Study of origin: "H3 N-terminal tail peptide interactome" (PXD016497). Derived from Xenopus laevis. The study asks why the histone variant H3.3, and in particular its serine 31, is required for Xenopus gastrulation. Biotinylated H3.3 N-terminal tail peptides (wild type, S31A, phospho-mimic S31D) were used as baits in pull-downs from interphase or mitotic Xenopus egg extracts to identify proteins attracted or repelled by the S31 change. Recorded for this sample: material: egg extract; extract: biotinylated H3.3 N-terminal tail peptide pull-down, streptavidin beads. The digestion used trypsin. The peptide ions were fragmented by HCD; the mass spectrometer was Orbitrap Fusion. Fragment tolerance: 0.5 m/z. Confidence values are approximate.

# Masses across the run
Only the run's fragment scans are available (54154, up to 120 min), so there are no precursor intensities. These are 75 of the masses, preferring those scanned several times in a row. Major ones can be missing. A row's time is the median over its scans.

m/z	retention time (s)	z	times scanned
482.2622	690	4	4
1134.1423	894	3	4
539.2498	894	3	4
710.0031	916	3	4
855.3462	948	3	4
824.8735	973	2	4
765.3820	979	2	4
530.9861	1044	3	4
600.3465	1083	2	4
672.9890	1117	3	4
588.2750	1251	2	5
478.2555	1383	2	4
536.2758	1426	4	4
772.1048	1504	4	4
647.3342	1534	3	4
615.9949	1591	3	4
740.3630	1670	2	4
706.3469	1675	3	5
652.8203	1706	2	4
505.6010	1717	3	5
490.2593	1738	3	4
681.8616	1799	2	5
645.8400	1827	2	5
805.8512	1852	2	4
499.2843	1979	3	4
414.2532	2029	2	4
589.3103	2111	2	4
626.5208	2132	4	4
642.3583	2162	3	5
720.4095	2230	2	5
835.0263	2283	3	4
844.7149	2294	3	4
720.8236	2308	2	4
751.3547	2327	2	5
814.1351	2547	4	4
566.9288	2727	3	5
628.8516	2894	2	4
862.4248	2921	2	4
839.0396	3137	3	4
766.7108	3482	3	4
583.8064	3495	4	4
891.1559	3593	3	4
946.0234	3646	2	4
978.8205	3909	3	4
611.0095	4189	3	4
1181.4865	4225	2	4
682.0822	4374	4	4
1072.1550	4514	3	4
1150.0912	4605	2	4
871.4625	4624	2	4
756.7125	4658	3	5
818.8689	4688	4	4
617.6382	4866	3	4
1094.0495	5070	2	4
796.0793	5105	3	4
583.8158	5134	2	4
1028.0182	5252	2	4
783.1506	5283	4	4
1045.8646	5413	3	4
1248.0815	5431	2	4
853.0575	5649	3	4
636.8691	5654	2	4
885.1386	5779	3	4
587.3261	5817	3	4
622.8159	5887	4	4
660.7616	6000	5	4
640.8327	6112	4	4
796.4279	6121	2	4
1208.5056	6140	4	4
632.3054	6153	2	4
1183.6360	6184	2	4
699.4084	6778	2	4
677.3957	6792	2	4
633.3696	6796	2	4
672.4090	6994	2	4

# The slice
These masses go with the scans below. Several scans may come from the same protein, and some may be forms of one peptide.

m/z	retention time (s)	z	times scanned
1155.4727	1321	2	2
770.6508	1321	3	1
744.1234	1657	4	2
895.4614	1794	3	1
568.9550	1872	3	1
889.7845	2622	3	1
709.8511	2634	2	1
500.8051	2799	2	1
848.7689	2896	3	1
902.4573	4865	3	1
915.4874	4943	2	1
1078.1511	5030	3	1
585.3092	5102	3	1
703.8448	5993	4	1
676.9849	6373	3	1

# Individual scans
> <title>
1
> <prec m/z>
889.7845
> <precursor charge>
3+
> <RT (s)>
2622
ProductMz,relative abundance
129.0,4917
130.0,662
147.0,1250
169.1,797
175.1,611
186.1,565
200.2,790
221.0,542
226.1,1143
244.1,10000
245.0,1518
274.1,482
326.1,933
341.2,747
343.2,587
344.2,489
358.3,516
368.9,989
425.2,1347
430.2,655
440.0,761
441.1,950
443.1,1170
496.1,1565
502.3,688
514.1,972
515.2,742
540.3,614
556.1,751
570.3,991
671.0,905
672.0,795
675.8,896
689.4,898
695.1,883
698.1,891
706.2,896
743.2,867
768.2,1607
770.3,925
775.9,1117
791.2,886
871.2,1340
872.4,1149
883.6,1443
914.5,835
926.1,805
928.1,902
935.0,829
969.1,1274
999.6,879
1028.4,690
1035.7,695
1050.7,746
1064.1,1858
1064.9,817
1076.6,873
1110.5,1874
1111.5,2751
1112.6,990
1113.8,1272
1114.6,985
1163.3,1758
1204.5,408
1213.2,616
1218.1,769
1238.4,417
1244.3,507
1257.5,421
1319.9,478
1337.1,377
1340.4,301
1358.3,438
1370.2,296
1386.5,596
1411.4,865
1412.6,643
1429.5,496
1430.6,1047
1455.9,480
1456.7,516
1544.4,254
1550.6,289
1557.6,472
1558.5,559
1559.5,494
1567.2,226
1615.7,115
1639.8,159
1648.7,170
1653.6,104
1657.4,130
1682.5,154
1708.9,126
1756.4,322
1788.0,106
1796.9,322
Peptide: [Gln->pyro-Glu]-QETTAEKQETQTAKPVEDEVVVPK
How sure: 99%
Competing matches: none
Protein: Tacc3 protein (tacc3.L, A0JMR5)
Ions assigned:
244.1 → y2
129.0 → y1-H2O
1111.5 → b10-H2O
1110.5 → y10
1064.1 → b19^2
1163.3 → b21^2 or y21^2
496.1 → b5-H2O
425.2 → y4-NH3 or b4-H2O
1113.8 → b20^2
147.0 → y1
443.1 → b4
226.1 → y2-H2O
1112.6 → b10-H2O+i
514.1 → b5
326.1 → y3-NH3
706.2 → b13-H2O^2 or y13^2
675.8 → y18^3
999.6 → b18^2
914.5 → y8
1028.4 → b9
343.2 → y3
1558.5 → b14+i
1429.5 → b13
1557.6 → b14
1257.5 → b11
1340.4 → b12-H2O
1639.8 → y15

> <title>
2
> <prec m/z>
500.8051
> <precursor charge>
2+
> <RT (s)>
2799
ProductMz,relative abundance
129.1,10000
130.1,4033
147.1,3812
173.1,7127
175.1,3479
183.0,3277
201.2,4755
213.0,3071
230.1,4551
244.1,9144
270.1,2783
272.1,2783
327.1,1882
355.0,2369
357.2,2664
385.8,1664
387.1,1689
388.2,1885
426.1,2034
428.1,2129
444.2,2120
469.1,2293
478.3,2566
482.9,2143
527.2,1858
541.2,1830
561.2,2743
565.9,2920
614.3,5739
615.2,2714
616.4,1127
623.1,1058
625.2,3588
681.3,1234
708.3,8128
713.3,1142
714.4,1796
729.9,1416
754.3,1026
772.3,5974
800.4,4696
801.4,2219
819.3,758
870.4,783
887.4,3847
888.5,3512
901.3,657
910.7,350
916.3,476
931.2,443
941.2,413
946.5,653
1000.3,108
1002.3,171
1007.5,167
Peptide: LSSVSVALPK
How sure: 99%
Competing matches: none
Protein: G2 and S-phase expressed 1 S homeolog isoform X1 (gtse1.S, A0A8J0UUP6)
Ions assigned:
129.1 → y1-H2O
244.1 → y2
173.1 → a2
614.3 → y6
201.2 → b2
800.4 → y8
887.4 → y9
147.1 → y1
183.0 → b2-H2O
270.1 → b3-H2O
615.2 → y6+i
357.2 → y3
801.4 → y8+i
428.1 → y4
444.2 → y9^2
527.2 → y5
387.1 → b4
713.3 → y7
870.4 → y9-NH3

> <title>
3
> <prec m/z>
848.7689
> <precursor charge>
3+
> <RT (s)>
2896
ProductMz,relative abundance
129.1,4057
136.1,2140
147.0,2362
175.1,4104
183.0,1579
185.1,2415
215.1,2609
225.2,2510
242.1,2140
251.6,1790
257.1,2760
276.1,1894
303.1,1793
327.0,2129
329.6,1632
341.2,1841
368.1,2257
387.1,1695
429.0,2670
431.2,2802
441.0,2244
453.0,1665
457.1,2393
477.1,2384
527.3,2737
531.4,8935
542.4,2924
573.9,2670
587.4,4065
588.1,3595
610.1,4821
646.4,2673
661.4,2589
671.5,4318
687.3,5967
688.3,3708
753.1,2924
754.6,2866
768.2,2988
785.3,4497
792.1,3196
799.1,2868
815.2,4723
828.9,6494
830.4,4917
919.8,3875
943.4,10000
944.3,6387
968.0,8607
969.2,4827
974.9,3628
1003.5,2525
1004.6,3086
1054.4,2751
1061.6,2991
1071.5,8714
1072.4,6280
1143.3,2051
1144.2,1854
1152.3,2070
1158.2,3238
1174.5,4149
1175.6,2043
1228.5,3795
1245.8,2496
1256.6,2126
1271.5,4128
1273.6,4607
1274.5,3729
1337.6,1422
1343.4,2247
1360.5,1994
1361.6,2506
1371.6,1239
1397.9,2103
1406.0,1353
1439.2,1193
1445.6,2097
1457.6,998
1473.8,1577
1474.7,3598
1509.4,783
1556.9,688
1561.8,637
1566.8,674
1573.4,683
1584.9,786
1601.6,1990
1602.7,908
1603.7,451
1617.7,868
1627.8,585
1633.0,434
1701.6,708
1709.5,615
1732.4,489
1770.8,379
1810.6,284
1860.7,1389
Peptide: QLQQERDYLVSLQQQQQQQR
How sure: 99%
Competing matches: none
Protein: non-specific serine/threonine protein kinase (tnik.S, A0A8J1KVM4)
Ions assigned:
943.4 → y7
531.4 → b8^2
1071.5 → y8
944.3 → y7+i
1072.4 → y8+i
687.3 → y5
815.2 → y6
1273.6 → b10
1174.5 → b9
1271.5 → y10
175.1 → y1
1274.5 → b10+i
431.2 → y3
1054.4 → y8-NH3
136.1 → immonium Y
242.1 → b2
1256.6 → b10-NH3
1152.3 → y18^2
1175.6 → b9+i
1360.5 → b11
1601.6 → b13
303.1 → y2
1473.8 → b12
1602.7 → b13+i

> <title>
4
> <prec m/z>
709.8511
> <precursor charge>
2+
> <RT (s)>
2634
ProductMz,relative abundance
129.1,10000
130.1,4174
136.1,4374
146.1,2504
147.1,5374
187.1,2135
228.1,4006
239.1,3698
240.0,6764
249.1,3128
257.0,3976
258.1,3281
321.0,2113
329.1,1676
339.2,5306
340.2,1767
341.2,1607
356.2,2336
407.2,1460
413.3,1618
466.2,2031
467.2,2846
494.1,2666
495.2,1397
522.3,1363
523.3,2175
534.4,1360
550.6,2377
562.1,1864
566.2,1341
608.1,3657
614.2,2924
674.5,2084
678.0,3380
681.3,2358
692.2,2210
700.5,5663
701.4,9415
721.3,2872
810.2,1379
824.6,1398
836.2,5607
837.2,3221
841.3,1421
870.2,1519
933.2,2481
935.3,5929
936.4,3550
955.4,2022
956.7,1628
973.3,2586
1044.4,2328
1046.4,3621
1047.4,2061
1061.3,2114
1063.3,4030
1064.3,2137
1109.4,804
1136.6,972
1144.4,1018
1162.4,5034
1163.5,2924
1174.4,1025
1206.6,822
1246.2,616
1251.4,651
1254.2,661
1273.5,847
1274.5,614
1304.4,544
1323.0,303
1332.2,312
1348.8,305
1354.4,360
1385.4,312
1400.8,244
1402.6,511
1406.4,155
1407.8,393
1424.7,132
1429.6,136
Peptide: QQVQVDLNSMEK
How sure: 99%
Competing matches: none
Protein: Tacc3 protein (tacc3.L, A0JMR5)
Ions assigned:
240.0 → b2-NH3
935.3 → y8
700.5 → prec-H2O^2
836.2 → y7
147.1 → y1
1162.4 → y10
1063.3 → y9
257.0 → b2
239.1 → b2-H2O
608.1 → y5
1046.4 → y9-NH3
936.4 → y8+i
837.2 → y7+i
1163.5 → y10+i
721.3 → y6
467.2 → b4-NH3
494.1 → y4
681.3 → b6-NH3
356.2 → b3
523.3 → y9-H2O^2
1064.3 → y9+i
1047.4 → y9-NH3+i
466.2 → b4-H2O
566.2 → b5-NH3
1144.4 → y10-H2O
1273.5 → y11-NH3
1274.5 → y11-NH3+i

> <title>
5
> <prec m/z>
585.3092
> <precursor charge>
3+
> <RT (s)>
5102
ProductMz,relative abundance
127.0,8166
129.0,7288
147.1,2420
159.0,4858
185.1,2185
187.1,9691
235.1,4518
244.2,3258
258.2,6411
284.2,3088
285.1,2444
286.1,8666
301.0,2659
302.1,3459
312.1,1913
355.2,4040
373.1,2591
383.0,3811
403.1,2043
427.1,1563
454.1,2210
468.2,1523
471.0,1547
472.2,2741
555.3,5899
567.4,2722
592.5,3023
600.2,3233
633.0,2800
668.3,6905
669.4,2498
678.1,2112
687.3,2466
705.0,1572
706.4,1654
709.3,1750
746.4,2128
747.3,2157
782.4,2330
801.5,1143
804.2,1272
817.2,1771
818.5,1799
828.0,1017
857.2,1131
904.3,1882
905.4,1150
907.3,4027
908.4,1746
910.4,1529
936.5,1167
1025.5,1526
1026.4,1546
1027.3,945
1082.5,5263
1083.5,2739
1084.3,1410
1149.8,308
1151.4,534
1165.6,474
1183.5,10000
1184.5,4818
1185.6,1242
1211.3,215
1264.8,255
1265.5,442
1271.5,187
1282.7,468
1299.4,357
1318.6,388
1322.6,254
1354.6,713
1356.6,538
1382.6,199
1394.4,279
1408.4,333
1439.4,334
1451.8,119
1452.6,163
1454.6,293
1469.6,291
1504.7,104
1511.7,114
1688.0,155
Peptide: VWDAVTGDELLSLAHK
How sure: 99%
Competing matches: none
Protein: Serine-threonine kinase receptor-associated protein (XELAEV_18016577mg, A0A974HS18)
Ions assigned:
1183.5 → y11
286.1 → b2
129.0 → y1-H2O
668.3 → y6
258.2 → a2
555.3 → y5
1082.5 → y10
159.0 → immonium W
1184.5 → y11+i
355.2 → y3
600.2 → b11^2
284.2 → y2
592.5 → y11^2
633.0 → y12-H2O^2
472.2 → b4
1083.5 → y10+i
669.4 → y6+i
147.1 → y1
1025.5 → y9
468.2 → y4
804.2 → b15^2
828.0 → y15^2
1165.6 → y11-H2O
1282.7 → y12

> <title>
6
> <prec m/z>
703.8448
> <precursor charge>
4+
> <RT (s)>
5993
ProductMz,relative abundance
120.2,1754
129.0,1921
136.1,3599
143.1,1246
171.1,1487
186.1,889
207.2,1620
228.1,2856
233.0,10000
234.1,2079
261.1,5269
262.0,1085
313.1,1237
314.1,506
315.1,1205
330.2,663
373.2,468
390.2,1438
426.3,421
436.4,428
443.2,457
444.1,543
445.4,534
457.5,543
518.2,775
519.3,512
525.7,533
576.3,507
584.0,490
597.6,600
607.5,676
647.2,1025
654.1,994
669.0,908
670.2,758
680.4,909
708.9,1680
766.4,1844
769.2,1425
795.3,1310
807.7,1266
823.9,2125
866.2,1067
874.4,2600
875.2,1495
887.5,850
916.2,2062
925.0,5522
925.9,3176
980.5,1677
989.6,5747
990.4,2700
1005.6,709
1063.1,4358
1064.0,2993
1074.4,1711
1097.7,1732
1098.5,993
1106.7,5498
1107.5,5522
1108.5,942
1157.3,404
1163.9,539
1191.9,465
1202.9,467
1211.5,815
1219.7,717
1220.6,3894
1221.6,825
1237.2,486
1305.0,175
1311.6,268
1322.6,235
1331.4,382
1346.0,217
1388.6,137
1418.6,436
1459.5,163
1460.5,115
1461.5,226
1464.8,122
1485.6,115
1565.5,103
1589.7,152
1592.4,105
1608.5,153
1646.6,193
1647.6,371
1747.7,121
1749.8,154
Peptide: LFIGGLSFETTDDSLREHFEQWGK
How sure: 99%
Competing matches: none
Protein: Heterogeneous nuclear ribonucleoprotein A3 homolog 1 (P51968)
Ions assigned:
233.0 → a2
989.6 → y16^2
925.0 → y15^2
1106.7 → y18^2
261.1 → b2
1063.1 → y17^2
874.4 → y14^2
823.9 → y13^2
916.2 → y15-H2O^2
129.0 → y1-H2O
766.4 → y12^2
120.2 → immonium F
1097.7 → y18-H2O^2
980.5 → y16-H2O^2
390.2 → y3
647.2 → y5
186.1 → y2-H2O
518.2 → y4
373.2 → y3-NH3
1191.9 → y20^2
1311.6 → y10-H2O
1747.7 → y14

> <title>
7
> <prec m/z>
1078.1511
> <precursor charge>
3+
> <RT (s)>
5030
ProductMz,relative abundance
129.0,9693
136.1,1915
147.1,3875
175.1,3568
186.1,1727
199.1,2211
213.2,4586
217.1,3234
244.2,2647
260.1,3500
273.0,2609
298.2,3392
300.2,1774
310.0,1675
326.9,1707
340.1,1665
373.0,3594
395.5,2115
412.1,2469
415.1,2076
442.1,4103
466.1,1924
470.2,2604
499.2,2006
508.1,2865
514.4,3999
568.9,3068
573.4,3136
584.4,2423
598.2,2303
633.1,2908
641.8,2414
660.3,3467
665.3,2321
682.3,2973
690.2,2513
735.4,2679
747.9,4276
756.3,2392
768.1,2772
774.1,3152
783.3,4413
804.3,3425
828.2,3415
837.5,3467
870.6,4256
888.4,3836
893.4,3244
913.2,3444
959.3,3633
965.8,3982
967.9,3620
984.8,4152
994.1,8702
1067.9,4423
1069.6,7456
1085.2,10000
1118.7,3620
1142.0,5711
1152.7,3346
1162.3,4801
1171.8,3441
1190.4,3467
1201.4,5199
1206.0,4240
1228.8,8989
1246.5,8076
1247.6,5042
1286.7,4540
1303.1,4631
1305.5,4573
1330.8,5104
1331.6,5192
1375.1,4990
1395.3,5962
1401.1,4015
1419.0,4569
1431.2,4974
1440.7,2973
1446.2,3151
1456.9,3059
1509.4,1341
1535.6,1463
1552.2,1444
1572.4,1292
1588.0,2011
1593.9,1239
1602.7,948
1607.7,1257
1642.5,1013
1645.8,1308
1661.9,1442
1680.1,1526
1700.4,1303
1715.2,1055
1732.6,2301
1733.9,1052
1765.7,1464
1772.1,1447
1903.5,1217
Peptide: not identified

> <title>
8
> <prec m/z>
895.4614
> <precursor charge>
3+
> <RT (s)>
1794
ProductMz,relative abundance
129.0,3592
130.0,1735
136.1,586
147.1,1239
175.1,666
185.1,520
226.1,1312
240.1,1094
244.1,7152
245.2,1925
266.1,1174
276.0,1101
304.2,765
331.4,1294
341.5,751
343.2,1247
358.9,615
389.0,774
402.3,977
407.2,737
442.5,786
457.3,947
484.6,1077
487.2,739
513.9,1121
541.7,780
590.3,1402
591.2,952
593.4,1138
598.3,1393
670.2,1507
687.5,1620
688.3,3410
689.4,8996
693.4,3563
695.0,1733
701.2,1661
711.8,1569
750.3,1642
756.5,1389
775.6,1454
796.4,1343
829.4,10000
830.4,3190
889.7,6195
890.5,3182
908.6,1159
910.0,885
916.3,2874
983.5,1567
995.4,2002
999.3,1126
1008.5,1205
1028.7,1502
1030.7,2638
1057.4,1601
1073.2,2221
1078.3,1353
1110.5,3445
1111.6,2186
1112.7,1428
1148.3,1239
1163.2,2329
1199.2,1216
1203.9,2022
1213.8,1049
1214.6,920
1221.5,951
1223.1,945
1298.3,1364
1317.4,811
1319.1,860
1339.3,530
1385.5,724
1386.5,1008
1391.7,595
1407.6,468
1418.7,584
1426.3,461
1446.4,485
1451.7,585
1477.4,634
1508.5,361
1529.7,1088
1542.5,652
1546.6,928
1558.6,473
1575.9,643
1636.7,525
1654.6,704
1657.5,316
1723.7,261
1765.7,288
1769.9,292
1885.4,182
Relative to scan 1, the neutral mass is about 17.03 Da heavier. Shared peaks include scan 1's y1, y2, y3 and y10. Moved by the same mass: scan 1's b13 to 1446.4.
Peptide: QETTAEKQETQTAKPVEDEVVVPK
How sure: 99%
Competing matches: none
Protein: Tacc3 protein (tacc3.L, A0JMR5)
Ions assigned:
244.1 → y2
889.7 → prec-H2O^3
129.0 → y1-H2O
1110.5 → y10
688.3 → b12^2
916.3 → b8
1111.6 → y10+i
995.4 → y9-H2O
670.2 → y6
590.3 → y16^3
226.1 → y2-H2O
343.2 → y3
147.1 → y1
266.1 → b5^2
240.1 → b2-H2O
1221.5 → b22^2 or y11-NH3
358.9 → b3
1446.4 → b13

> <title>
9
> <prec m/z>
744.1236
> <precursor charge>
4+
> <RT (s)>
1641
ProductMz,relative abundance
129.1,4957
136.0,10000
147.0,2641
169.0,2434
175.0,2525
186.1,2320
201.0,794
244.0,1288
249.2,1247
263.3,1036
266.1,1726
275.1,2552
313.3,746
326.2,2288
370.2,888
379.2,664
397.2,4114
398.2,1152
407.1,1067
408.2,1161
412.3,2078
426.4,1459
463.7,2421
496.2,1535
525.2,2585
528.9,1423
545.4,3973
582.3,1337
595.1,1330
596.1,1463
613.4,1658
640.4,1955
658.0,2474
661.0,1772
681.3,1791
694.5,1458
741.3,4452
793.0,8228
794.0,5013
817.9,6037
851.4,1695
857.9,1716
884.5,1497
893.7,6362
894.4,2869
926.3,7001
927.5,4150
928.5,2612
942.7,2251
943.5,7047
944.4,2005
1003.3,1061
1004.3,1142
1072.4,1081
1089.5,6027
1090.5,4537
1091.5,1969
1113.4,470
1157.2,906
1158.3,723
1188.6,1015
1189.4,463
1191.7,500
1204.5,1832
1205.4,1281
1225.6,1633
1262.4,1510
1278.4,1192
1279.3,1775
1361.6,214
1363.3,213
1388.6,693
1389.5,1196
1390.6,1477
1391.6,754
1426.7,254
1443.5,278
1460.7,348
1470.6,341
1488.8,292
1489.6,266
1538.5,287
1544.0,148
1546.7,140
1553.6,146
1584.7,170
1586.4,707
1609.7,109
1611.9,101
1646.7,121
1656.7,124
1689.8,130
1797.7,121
Peptide: SSSYVHGGLDSNGKPVEAVYGQTDIHKK
How sure: 99%
Competing matches: none
Protein: Ras GTPase-activating protein-binding protein 1 isoform X1 (g3bp1.S, A0A8J0UMJ8)
Ions assigned:
136.0 → immonium Y
793.0 → y14^2
926.3 → y8
893.7 → b18^2
1089.5 → y9
1090.5 → y9+i
741.3 → y6
927.5 → y8+i
545.4 → y9^2
147.0 → y1
525.2 → y4
275.1 → y2
175.0 → b2
942.7 → y17^2 or b19^2
412.3 → y3
640.4 → y5
1204.5 → b12
857.9 → b17^2
851.4 → y7-H2O
496.2 → b15^3 or a5
884.5 → b18-H2O^2
596.1 → b18^3
528.9 → y14^3
244.0 → b3-H2O
1205.4 → b12+i
1389.5 → b14
1072.4 → b11-H2O
407.1 → b4-H2O
1003.3 → b10
263.3 → y4^2
1188.6 → y10
1157.2 → y22^2
1388.6 → y12
1189.4 → y10+i
1443.5 → y27^2
1361.6 → a14
1584.7 → y14

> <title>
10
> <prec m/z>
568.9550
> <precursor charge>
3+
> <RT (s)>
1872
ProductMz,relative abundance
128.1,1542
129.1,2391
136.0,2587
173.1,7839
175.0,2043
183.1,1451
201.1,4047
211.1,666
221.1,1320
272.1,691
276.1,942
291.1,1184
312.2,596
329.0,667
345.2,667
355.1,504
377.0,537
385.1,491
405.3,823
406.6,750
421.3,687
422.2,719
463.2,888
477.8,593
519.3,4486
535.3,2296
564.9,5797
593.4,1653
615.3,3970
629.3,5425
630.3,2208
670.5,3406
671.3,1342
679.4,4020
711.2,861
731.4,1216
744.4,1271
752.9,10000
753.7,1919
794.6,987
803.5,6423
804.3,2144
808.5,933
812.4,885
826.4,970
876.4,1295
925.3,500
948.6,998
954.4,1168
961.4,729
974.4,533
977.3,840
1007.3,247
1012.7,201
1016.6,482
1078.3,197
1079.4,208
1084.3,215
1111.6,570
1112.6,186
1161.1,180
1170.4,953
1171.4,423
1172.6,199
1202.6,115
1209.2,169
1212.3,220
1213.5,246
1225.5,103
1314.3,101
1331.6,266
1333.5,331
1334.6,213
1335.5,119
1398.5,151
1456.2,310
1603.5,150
Peptide: VTFQTPMRDPQTQR
How sure: 98%
Competing matches: none
Protein: Tacc3 protein (tacc3.L, A0JMR5)
Ions assigned:
752.9 → y12^2
173.1 → a2
803.5 → y13^2
564.9 → y9^2
629.3 → y5
201.1 → b2
679.4 → y11^2
615.3 → y10^2
670.5 → y11-H2O^2
630.3 → y5+i
175.0 → y1
183.1 → b2-H2O
744.4 → y6
794.6 → y13-H2O^2
961.4 → b8
1111.6 → y9-NH3
377.0 → y9^3
1112.6 → y9-NH3+i

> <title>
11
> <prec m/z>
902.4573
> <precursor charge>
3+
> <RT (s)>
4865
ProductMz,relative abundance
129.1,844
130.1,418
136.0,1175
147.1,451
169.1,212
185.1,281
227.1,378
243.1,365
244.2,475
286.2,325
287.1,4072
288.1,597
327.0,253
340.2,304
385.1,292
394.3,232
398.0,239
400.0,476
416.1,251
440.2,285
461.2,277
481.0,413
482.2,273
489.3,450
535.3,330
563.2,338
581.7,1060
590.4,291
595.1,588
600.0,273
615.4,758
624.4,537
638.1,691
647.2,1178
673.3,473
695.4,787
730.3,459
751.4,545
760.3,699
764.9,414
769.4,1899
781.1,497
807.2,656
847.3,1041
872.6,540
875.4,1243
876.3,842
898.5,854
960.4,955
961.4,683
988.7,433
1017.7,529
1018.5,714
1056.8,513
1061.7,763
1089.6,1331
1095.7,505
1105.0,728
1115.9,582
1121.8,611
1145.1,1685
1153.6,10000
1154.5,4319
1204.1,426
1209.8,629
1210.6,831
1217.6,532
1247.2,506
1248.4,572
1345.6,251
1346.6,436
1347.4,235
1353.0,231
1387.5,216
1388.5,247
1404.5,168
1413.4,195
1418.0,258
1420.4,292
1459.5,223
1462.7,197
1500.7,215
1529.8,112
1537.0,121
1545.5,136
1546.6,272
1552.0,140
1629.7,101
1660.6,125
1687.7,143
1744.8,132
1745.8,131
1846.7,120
Peptide: [Acetyl]-MLLPSSGPHGPNEEGTVLSIGETGRK
How sure: 99%
Competing matches: none
Protein: Ras GTPase-activating protein-binding protein 1 isoform X1 (g3bp1.S, A0A8J0UMJ8)
Ions assigned:
1153.6 → y23^2
287.1 → b2
769.4 → y23^3
647.2 → y6
847.3 → y8
960.4 → y9
129.1 → y1-H2O
1061.7 → y21^2
1105.0 → y22^2
760.3 → y7
961.4 → y9+i
872.6 → y17^2
1217.6 → y12
400.0 → b3
147.1 → y1
1346.6 → y13
461.2 → y4
1545.5 → b15
1745.8 → b17

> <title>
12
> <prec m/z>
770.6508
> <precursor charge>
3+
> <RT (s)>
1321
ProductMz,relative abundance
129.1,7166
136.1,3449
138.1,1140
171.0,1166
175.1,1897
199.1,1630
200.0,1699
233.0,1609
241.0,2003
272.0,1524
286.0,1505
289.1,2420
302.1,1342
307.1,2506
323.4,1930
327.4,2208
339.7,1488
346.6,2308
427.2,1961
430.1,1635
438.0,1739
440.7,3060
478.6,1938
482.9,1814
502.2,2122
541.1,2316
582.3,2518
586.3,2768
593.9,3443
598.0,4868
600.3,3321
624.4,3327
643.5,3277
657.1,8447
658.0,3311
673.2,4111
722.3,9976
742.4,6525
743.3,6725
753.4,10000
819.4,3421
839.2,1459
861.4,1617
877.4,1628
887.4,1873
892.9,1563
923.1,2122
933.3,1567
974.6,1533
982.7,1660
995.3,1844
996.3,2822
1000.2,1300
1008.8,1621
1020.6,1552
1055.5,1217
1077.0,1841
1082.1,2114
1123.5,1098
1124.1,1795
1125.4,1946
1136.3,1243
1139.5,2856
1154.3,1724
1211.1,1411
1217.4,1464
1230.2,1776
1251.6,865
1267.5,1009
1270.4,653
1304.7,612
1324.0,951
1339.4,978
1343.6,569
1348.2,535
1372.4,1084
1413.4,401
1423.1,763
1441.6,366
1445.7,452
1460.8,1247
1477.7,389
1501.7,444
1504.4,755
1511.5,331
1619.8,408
Peptide: SSGGSGSGPYGGGYGSGGGGGGGGSYGGR
How sure: 90%
Competing matches: none
Protein: Heterogeneous nuclear ribonucleoprotein A3 homolog 1 (P51968)
Ions assigned:
136.1 → immonium Y
1139.5 → y15
586.3 → b14^2
289.1 → y3 or b4
327.4 → y7^2
502.2 → b7-H2O
175.1 → y1 or b2
995.3 → y13
933.3 → b12-H2O
1372.4 → b17
1619.8 → y20-NH3

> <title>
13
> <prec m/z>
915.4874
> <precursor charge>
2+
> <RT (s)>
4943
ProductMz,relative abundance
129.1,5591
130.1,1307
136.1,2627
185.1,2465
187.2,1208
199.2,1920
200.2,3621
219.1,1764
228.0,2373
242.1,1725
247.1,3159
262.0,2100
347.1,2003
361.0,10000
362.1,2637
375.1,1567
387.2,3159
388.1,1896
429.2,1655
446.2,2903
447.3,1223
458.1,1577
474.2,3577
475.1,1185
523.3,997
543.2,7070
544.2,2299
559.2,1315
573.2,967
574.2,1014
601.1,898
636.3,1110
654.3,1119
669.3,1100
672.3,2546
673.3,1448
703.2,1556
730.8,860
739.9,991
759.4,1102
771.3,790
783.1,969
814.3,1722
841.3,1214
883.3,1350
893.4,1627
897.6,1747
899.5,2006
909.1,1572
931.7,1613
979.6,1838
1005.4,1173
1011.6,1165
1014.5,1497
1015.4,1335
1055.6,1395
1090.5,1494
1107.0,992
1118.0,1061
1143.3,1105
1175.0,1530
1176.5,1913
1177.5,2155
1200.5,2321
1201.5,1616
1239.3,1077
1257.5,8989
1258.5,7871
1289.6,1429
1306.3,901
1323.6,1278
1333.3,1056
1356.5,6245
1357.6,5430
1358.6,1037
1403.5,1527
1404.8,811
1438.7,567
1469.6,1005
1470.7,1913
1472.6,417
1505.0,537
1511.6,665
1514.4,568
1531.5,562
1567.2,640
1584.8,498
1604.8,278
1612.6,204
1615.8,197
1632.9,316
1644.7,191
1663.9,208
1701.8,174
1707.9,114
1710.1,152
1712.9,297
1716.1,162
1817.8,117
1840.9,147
Peptide: VFNIVGGEDVQEPVSLK
How sure: 99%
Competing matches: none
Protein: Box C/D snoRNA protein 1 (znhit6.S, A0A8J0V263)
Ions assigned:
361.0 → b3
1257.5 → y12
1258.5 → y12+i
543.2 → y5
1356.5 → y13
129.1 → y1-H2O
1357.6 → y13+i
474.2 → b4
247.1 → b2
446.2 → y4
362.1 → b3+i
672.3 → y6
1200.5 → y11
544.2 → y5+i
899.5 → y8
347.1 → y3
219.1 → a2
242.1 → y2-H2O
429.2 → y4-NH3
1201.5 → y11+i
1014.5 → y9
673.3 → y6+i
475.1 → b4+i
654.3 → y6-H2O
669.3 → b7-H2O
1469.6 → y14
573.2 → b5
1712.9 → y16-H2O

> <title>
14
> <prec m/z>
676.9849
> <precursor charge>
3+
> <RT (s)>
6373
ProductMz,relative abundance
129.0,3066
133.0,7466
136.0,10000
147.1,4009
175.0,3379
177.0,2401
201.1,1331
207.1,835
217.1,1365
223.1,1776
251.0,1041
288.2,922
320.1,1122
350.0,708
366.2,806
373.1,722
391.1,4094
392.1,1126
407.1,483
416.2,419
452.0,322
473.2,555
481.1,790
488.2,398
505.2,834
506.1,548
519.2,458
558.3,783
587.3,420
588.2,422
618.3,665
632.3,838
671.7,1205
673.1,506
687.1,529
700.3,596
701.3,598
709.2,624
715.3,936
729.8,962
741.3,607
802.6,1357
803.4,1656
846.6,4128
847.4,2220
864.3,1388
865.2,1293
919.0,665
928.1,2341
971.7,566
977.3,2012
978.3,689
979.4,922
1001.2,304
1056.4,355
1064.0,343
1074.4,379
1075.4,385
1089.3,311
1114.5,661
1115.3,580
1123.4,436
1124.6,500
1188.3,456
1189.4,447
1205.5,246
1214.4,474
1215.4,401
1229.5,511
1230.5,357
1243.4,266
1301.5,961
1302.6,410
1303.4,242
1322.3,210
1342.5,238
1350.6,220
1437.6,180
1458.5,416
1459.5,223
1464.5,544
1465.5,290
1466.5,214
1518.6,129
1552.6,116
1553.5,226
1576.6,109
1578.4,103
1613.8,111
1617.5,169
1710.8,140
Peptide: SSYSFDLDHIDMINPFK
How sure: 99%
Competing matches: none
Protein: Tacc3 protein (tacc3.L, A0JMR5)
Ions assigned:
136.0 → immonium Y
846.6 → y14^2
391.1 → y3
147.1 → y1
175.0 → b2
129.0 → y1-H2O
928.1 → y15^2
803.4 → y13^2
864.3 → y7
671.7 → y11^2
392.1 → y3+i
320.1 → b3-H2O
729.8 → y12^2
505.2 → y4
366.2 → y9-H2O^3 or y6-H2O^2
373.1 → y3-H2O
618.3 → y5
1114.5 → y9
1115.3 → y9+i
971.7 → y16^2
687.1 → b6
1229.5 → y10
407.1 → b4-H2O
488.2 → y4-NH3
1230.5 → y10+i
1342.5 → y11

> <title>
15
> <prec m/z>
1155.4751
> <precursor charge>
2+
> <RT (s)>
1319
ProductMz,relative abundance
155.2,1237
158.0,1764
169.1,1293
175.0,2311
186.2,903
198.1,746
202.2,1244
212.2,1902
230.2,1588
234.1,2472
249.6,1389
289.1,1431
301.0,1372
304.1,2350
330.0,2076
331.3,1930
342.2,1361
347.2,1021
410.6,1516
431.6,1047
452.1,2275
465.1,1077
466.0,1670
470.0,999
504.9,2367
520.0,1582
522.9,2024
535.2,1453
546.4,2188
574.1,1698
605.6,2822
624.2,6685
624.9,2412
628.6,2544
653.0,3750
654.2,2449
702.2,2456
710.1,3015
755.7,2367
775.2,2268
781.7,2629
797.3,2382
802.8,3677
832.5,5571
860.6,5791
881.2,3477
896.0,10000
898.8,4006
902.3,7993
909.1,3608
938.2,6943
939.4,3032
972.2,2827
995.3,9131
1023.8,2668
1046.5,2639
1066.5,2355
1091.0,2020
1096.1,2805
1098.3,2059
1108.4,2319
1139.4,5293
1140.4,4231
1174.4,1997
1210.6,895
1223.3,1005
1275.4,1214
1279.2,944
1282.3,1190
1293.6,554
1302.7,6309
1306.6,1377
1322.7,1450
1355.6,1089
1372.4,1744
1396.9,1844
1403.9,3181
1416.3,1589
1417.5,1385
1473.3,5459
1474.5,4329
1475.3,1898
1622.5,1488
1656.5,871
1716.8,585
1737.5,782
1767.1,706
The same neutral mass as scan 12, at another charge and at about the same time. Shared peaks include scan 12's b17, y13 and y15.
Peptide: SSGGSGSGPYGGGYGSGGGGGGGGSYGGR
How sure: 99%
Competing matches: none
Protein: Heterogeneous nuclear ribonucleoprotein A3 homolog 1 (P51968)
Ions assigned:
896.0 → y22^2
995.3 → y13
938.2 → y12
1302.7 → y16
1473.3 → y19
1139.4 → y15
1474.5 → y19+i
1140.4 → y15+i
653.0 → y7
881.2 → y11
939.4 → y12+i
710.1 → y8
175.0 → y1 or b2
452.1 → y4
1372.4 → b17
1416.3 → y18
520.0 → b7
289.1 → y3 or b4
1716.8 → y21-NH3

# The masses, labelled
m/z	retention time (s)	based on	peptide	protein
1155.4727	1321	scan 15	SSGGSGSGPYGGGYGSGGGGGGGGSYGGR	Heterogeneous nuclear ribonucleoprotein A3 homolog 1 (P51968)
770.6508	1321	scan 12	SSGGSGSGPYGGGYGSGGGGGGGGSYGGR	Heterogeneous nuclear ribonucleoprotein A3 homolog 1 (P51968)
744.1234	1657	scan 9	SSSYVHGGLDSNGKPVEAVYGQTDIHKK	g3bp1.S
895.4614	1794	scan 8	QETTAEKQETQTAKPVEDEVVVPK	tacc3.L
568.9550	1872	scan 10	VTFQTPMRDPQTQR	tacc3.L
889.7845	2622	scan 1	[Gln->pyro-Glu]-QETTAEKQETQTAKPVEDEVVVPK	tacc3.L
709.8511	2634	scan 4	QQVQVDLNSMEK	tacc3.L
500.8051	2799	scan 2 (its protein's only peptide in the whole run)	LSSVSVALPK	gtse1.S (rests on one peptide)
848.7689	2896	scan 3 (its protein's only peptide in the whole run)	QLQQERDYLVSLQQQQQQQR	tnik.S (rests on one peptide)
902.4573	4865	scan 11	[Acetyl]-MLLPSSGPHGPNEEGTVLSIGETGRK	g3bp1.S
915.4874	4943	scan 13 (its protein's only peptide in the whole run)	VFNIVGGEDVQEPVSLK	znhit6.S (rests on one peptide)
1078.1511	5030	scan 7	no label	-
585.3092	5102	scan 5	VWDAVTGDELLSLAHK	Serine-threonine kinase receptor-associated protein (A0A974HS18)
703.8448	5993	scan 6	LFIGGLSFETTDDSLREHFEQWGK	Heterogeneous nuclear ribonucleoprotein A3 homolog 1 (P51968)
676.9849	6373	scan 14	SSYSFDLDHIDMINPFK	tacc3.L

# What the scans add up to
- Scans 1, 4, 8, 10 and 14: 4 peptides of Tacc3 protein (tacc3.L, A0JMR5). These scans cover residues 54-67, 276-292, 360-383 and 755-766 of its 884 residues.
- Scans 6, 12 and 15: 2 peptides of Heterogeneous nuclear ribonucleoprotein A3 homolog 1 (P51968). These scans cover residues 29-52 and 343-371 of its 373 residues.
- Scans 9 and 11: 2 peptides of Ras GTPase-activating protein-binding protein 1 isoform X1 (g3bp1.S, A0A8J0UMJ8). These scans cover residues 2-27 and 70-97 of its 503 residues.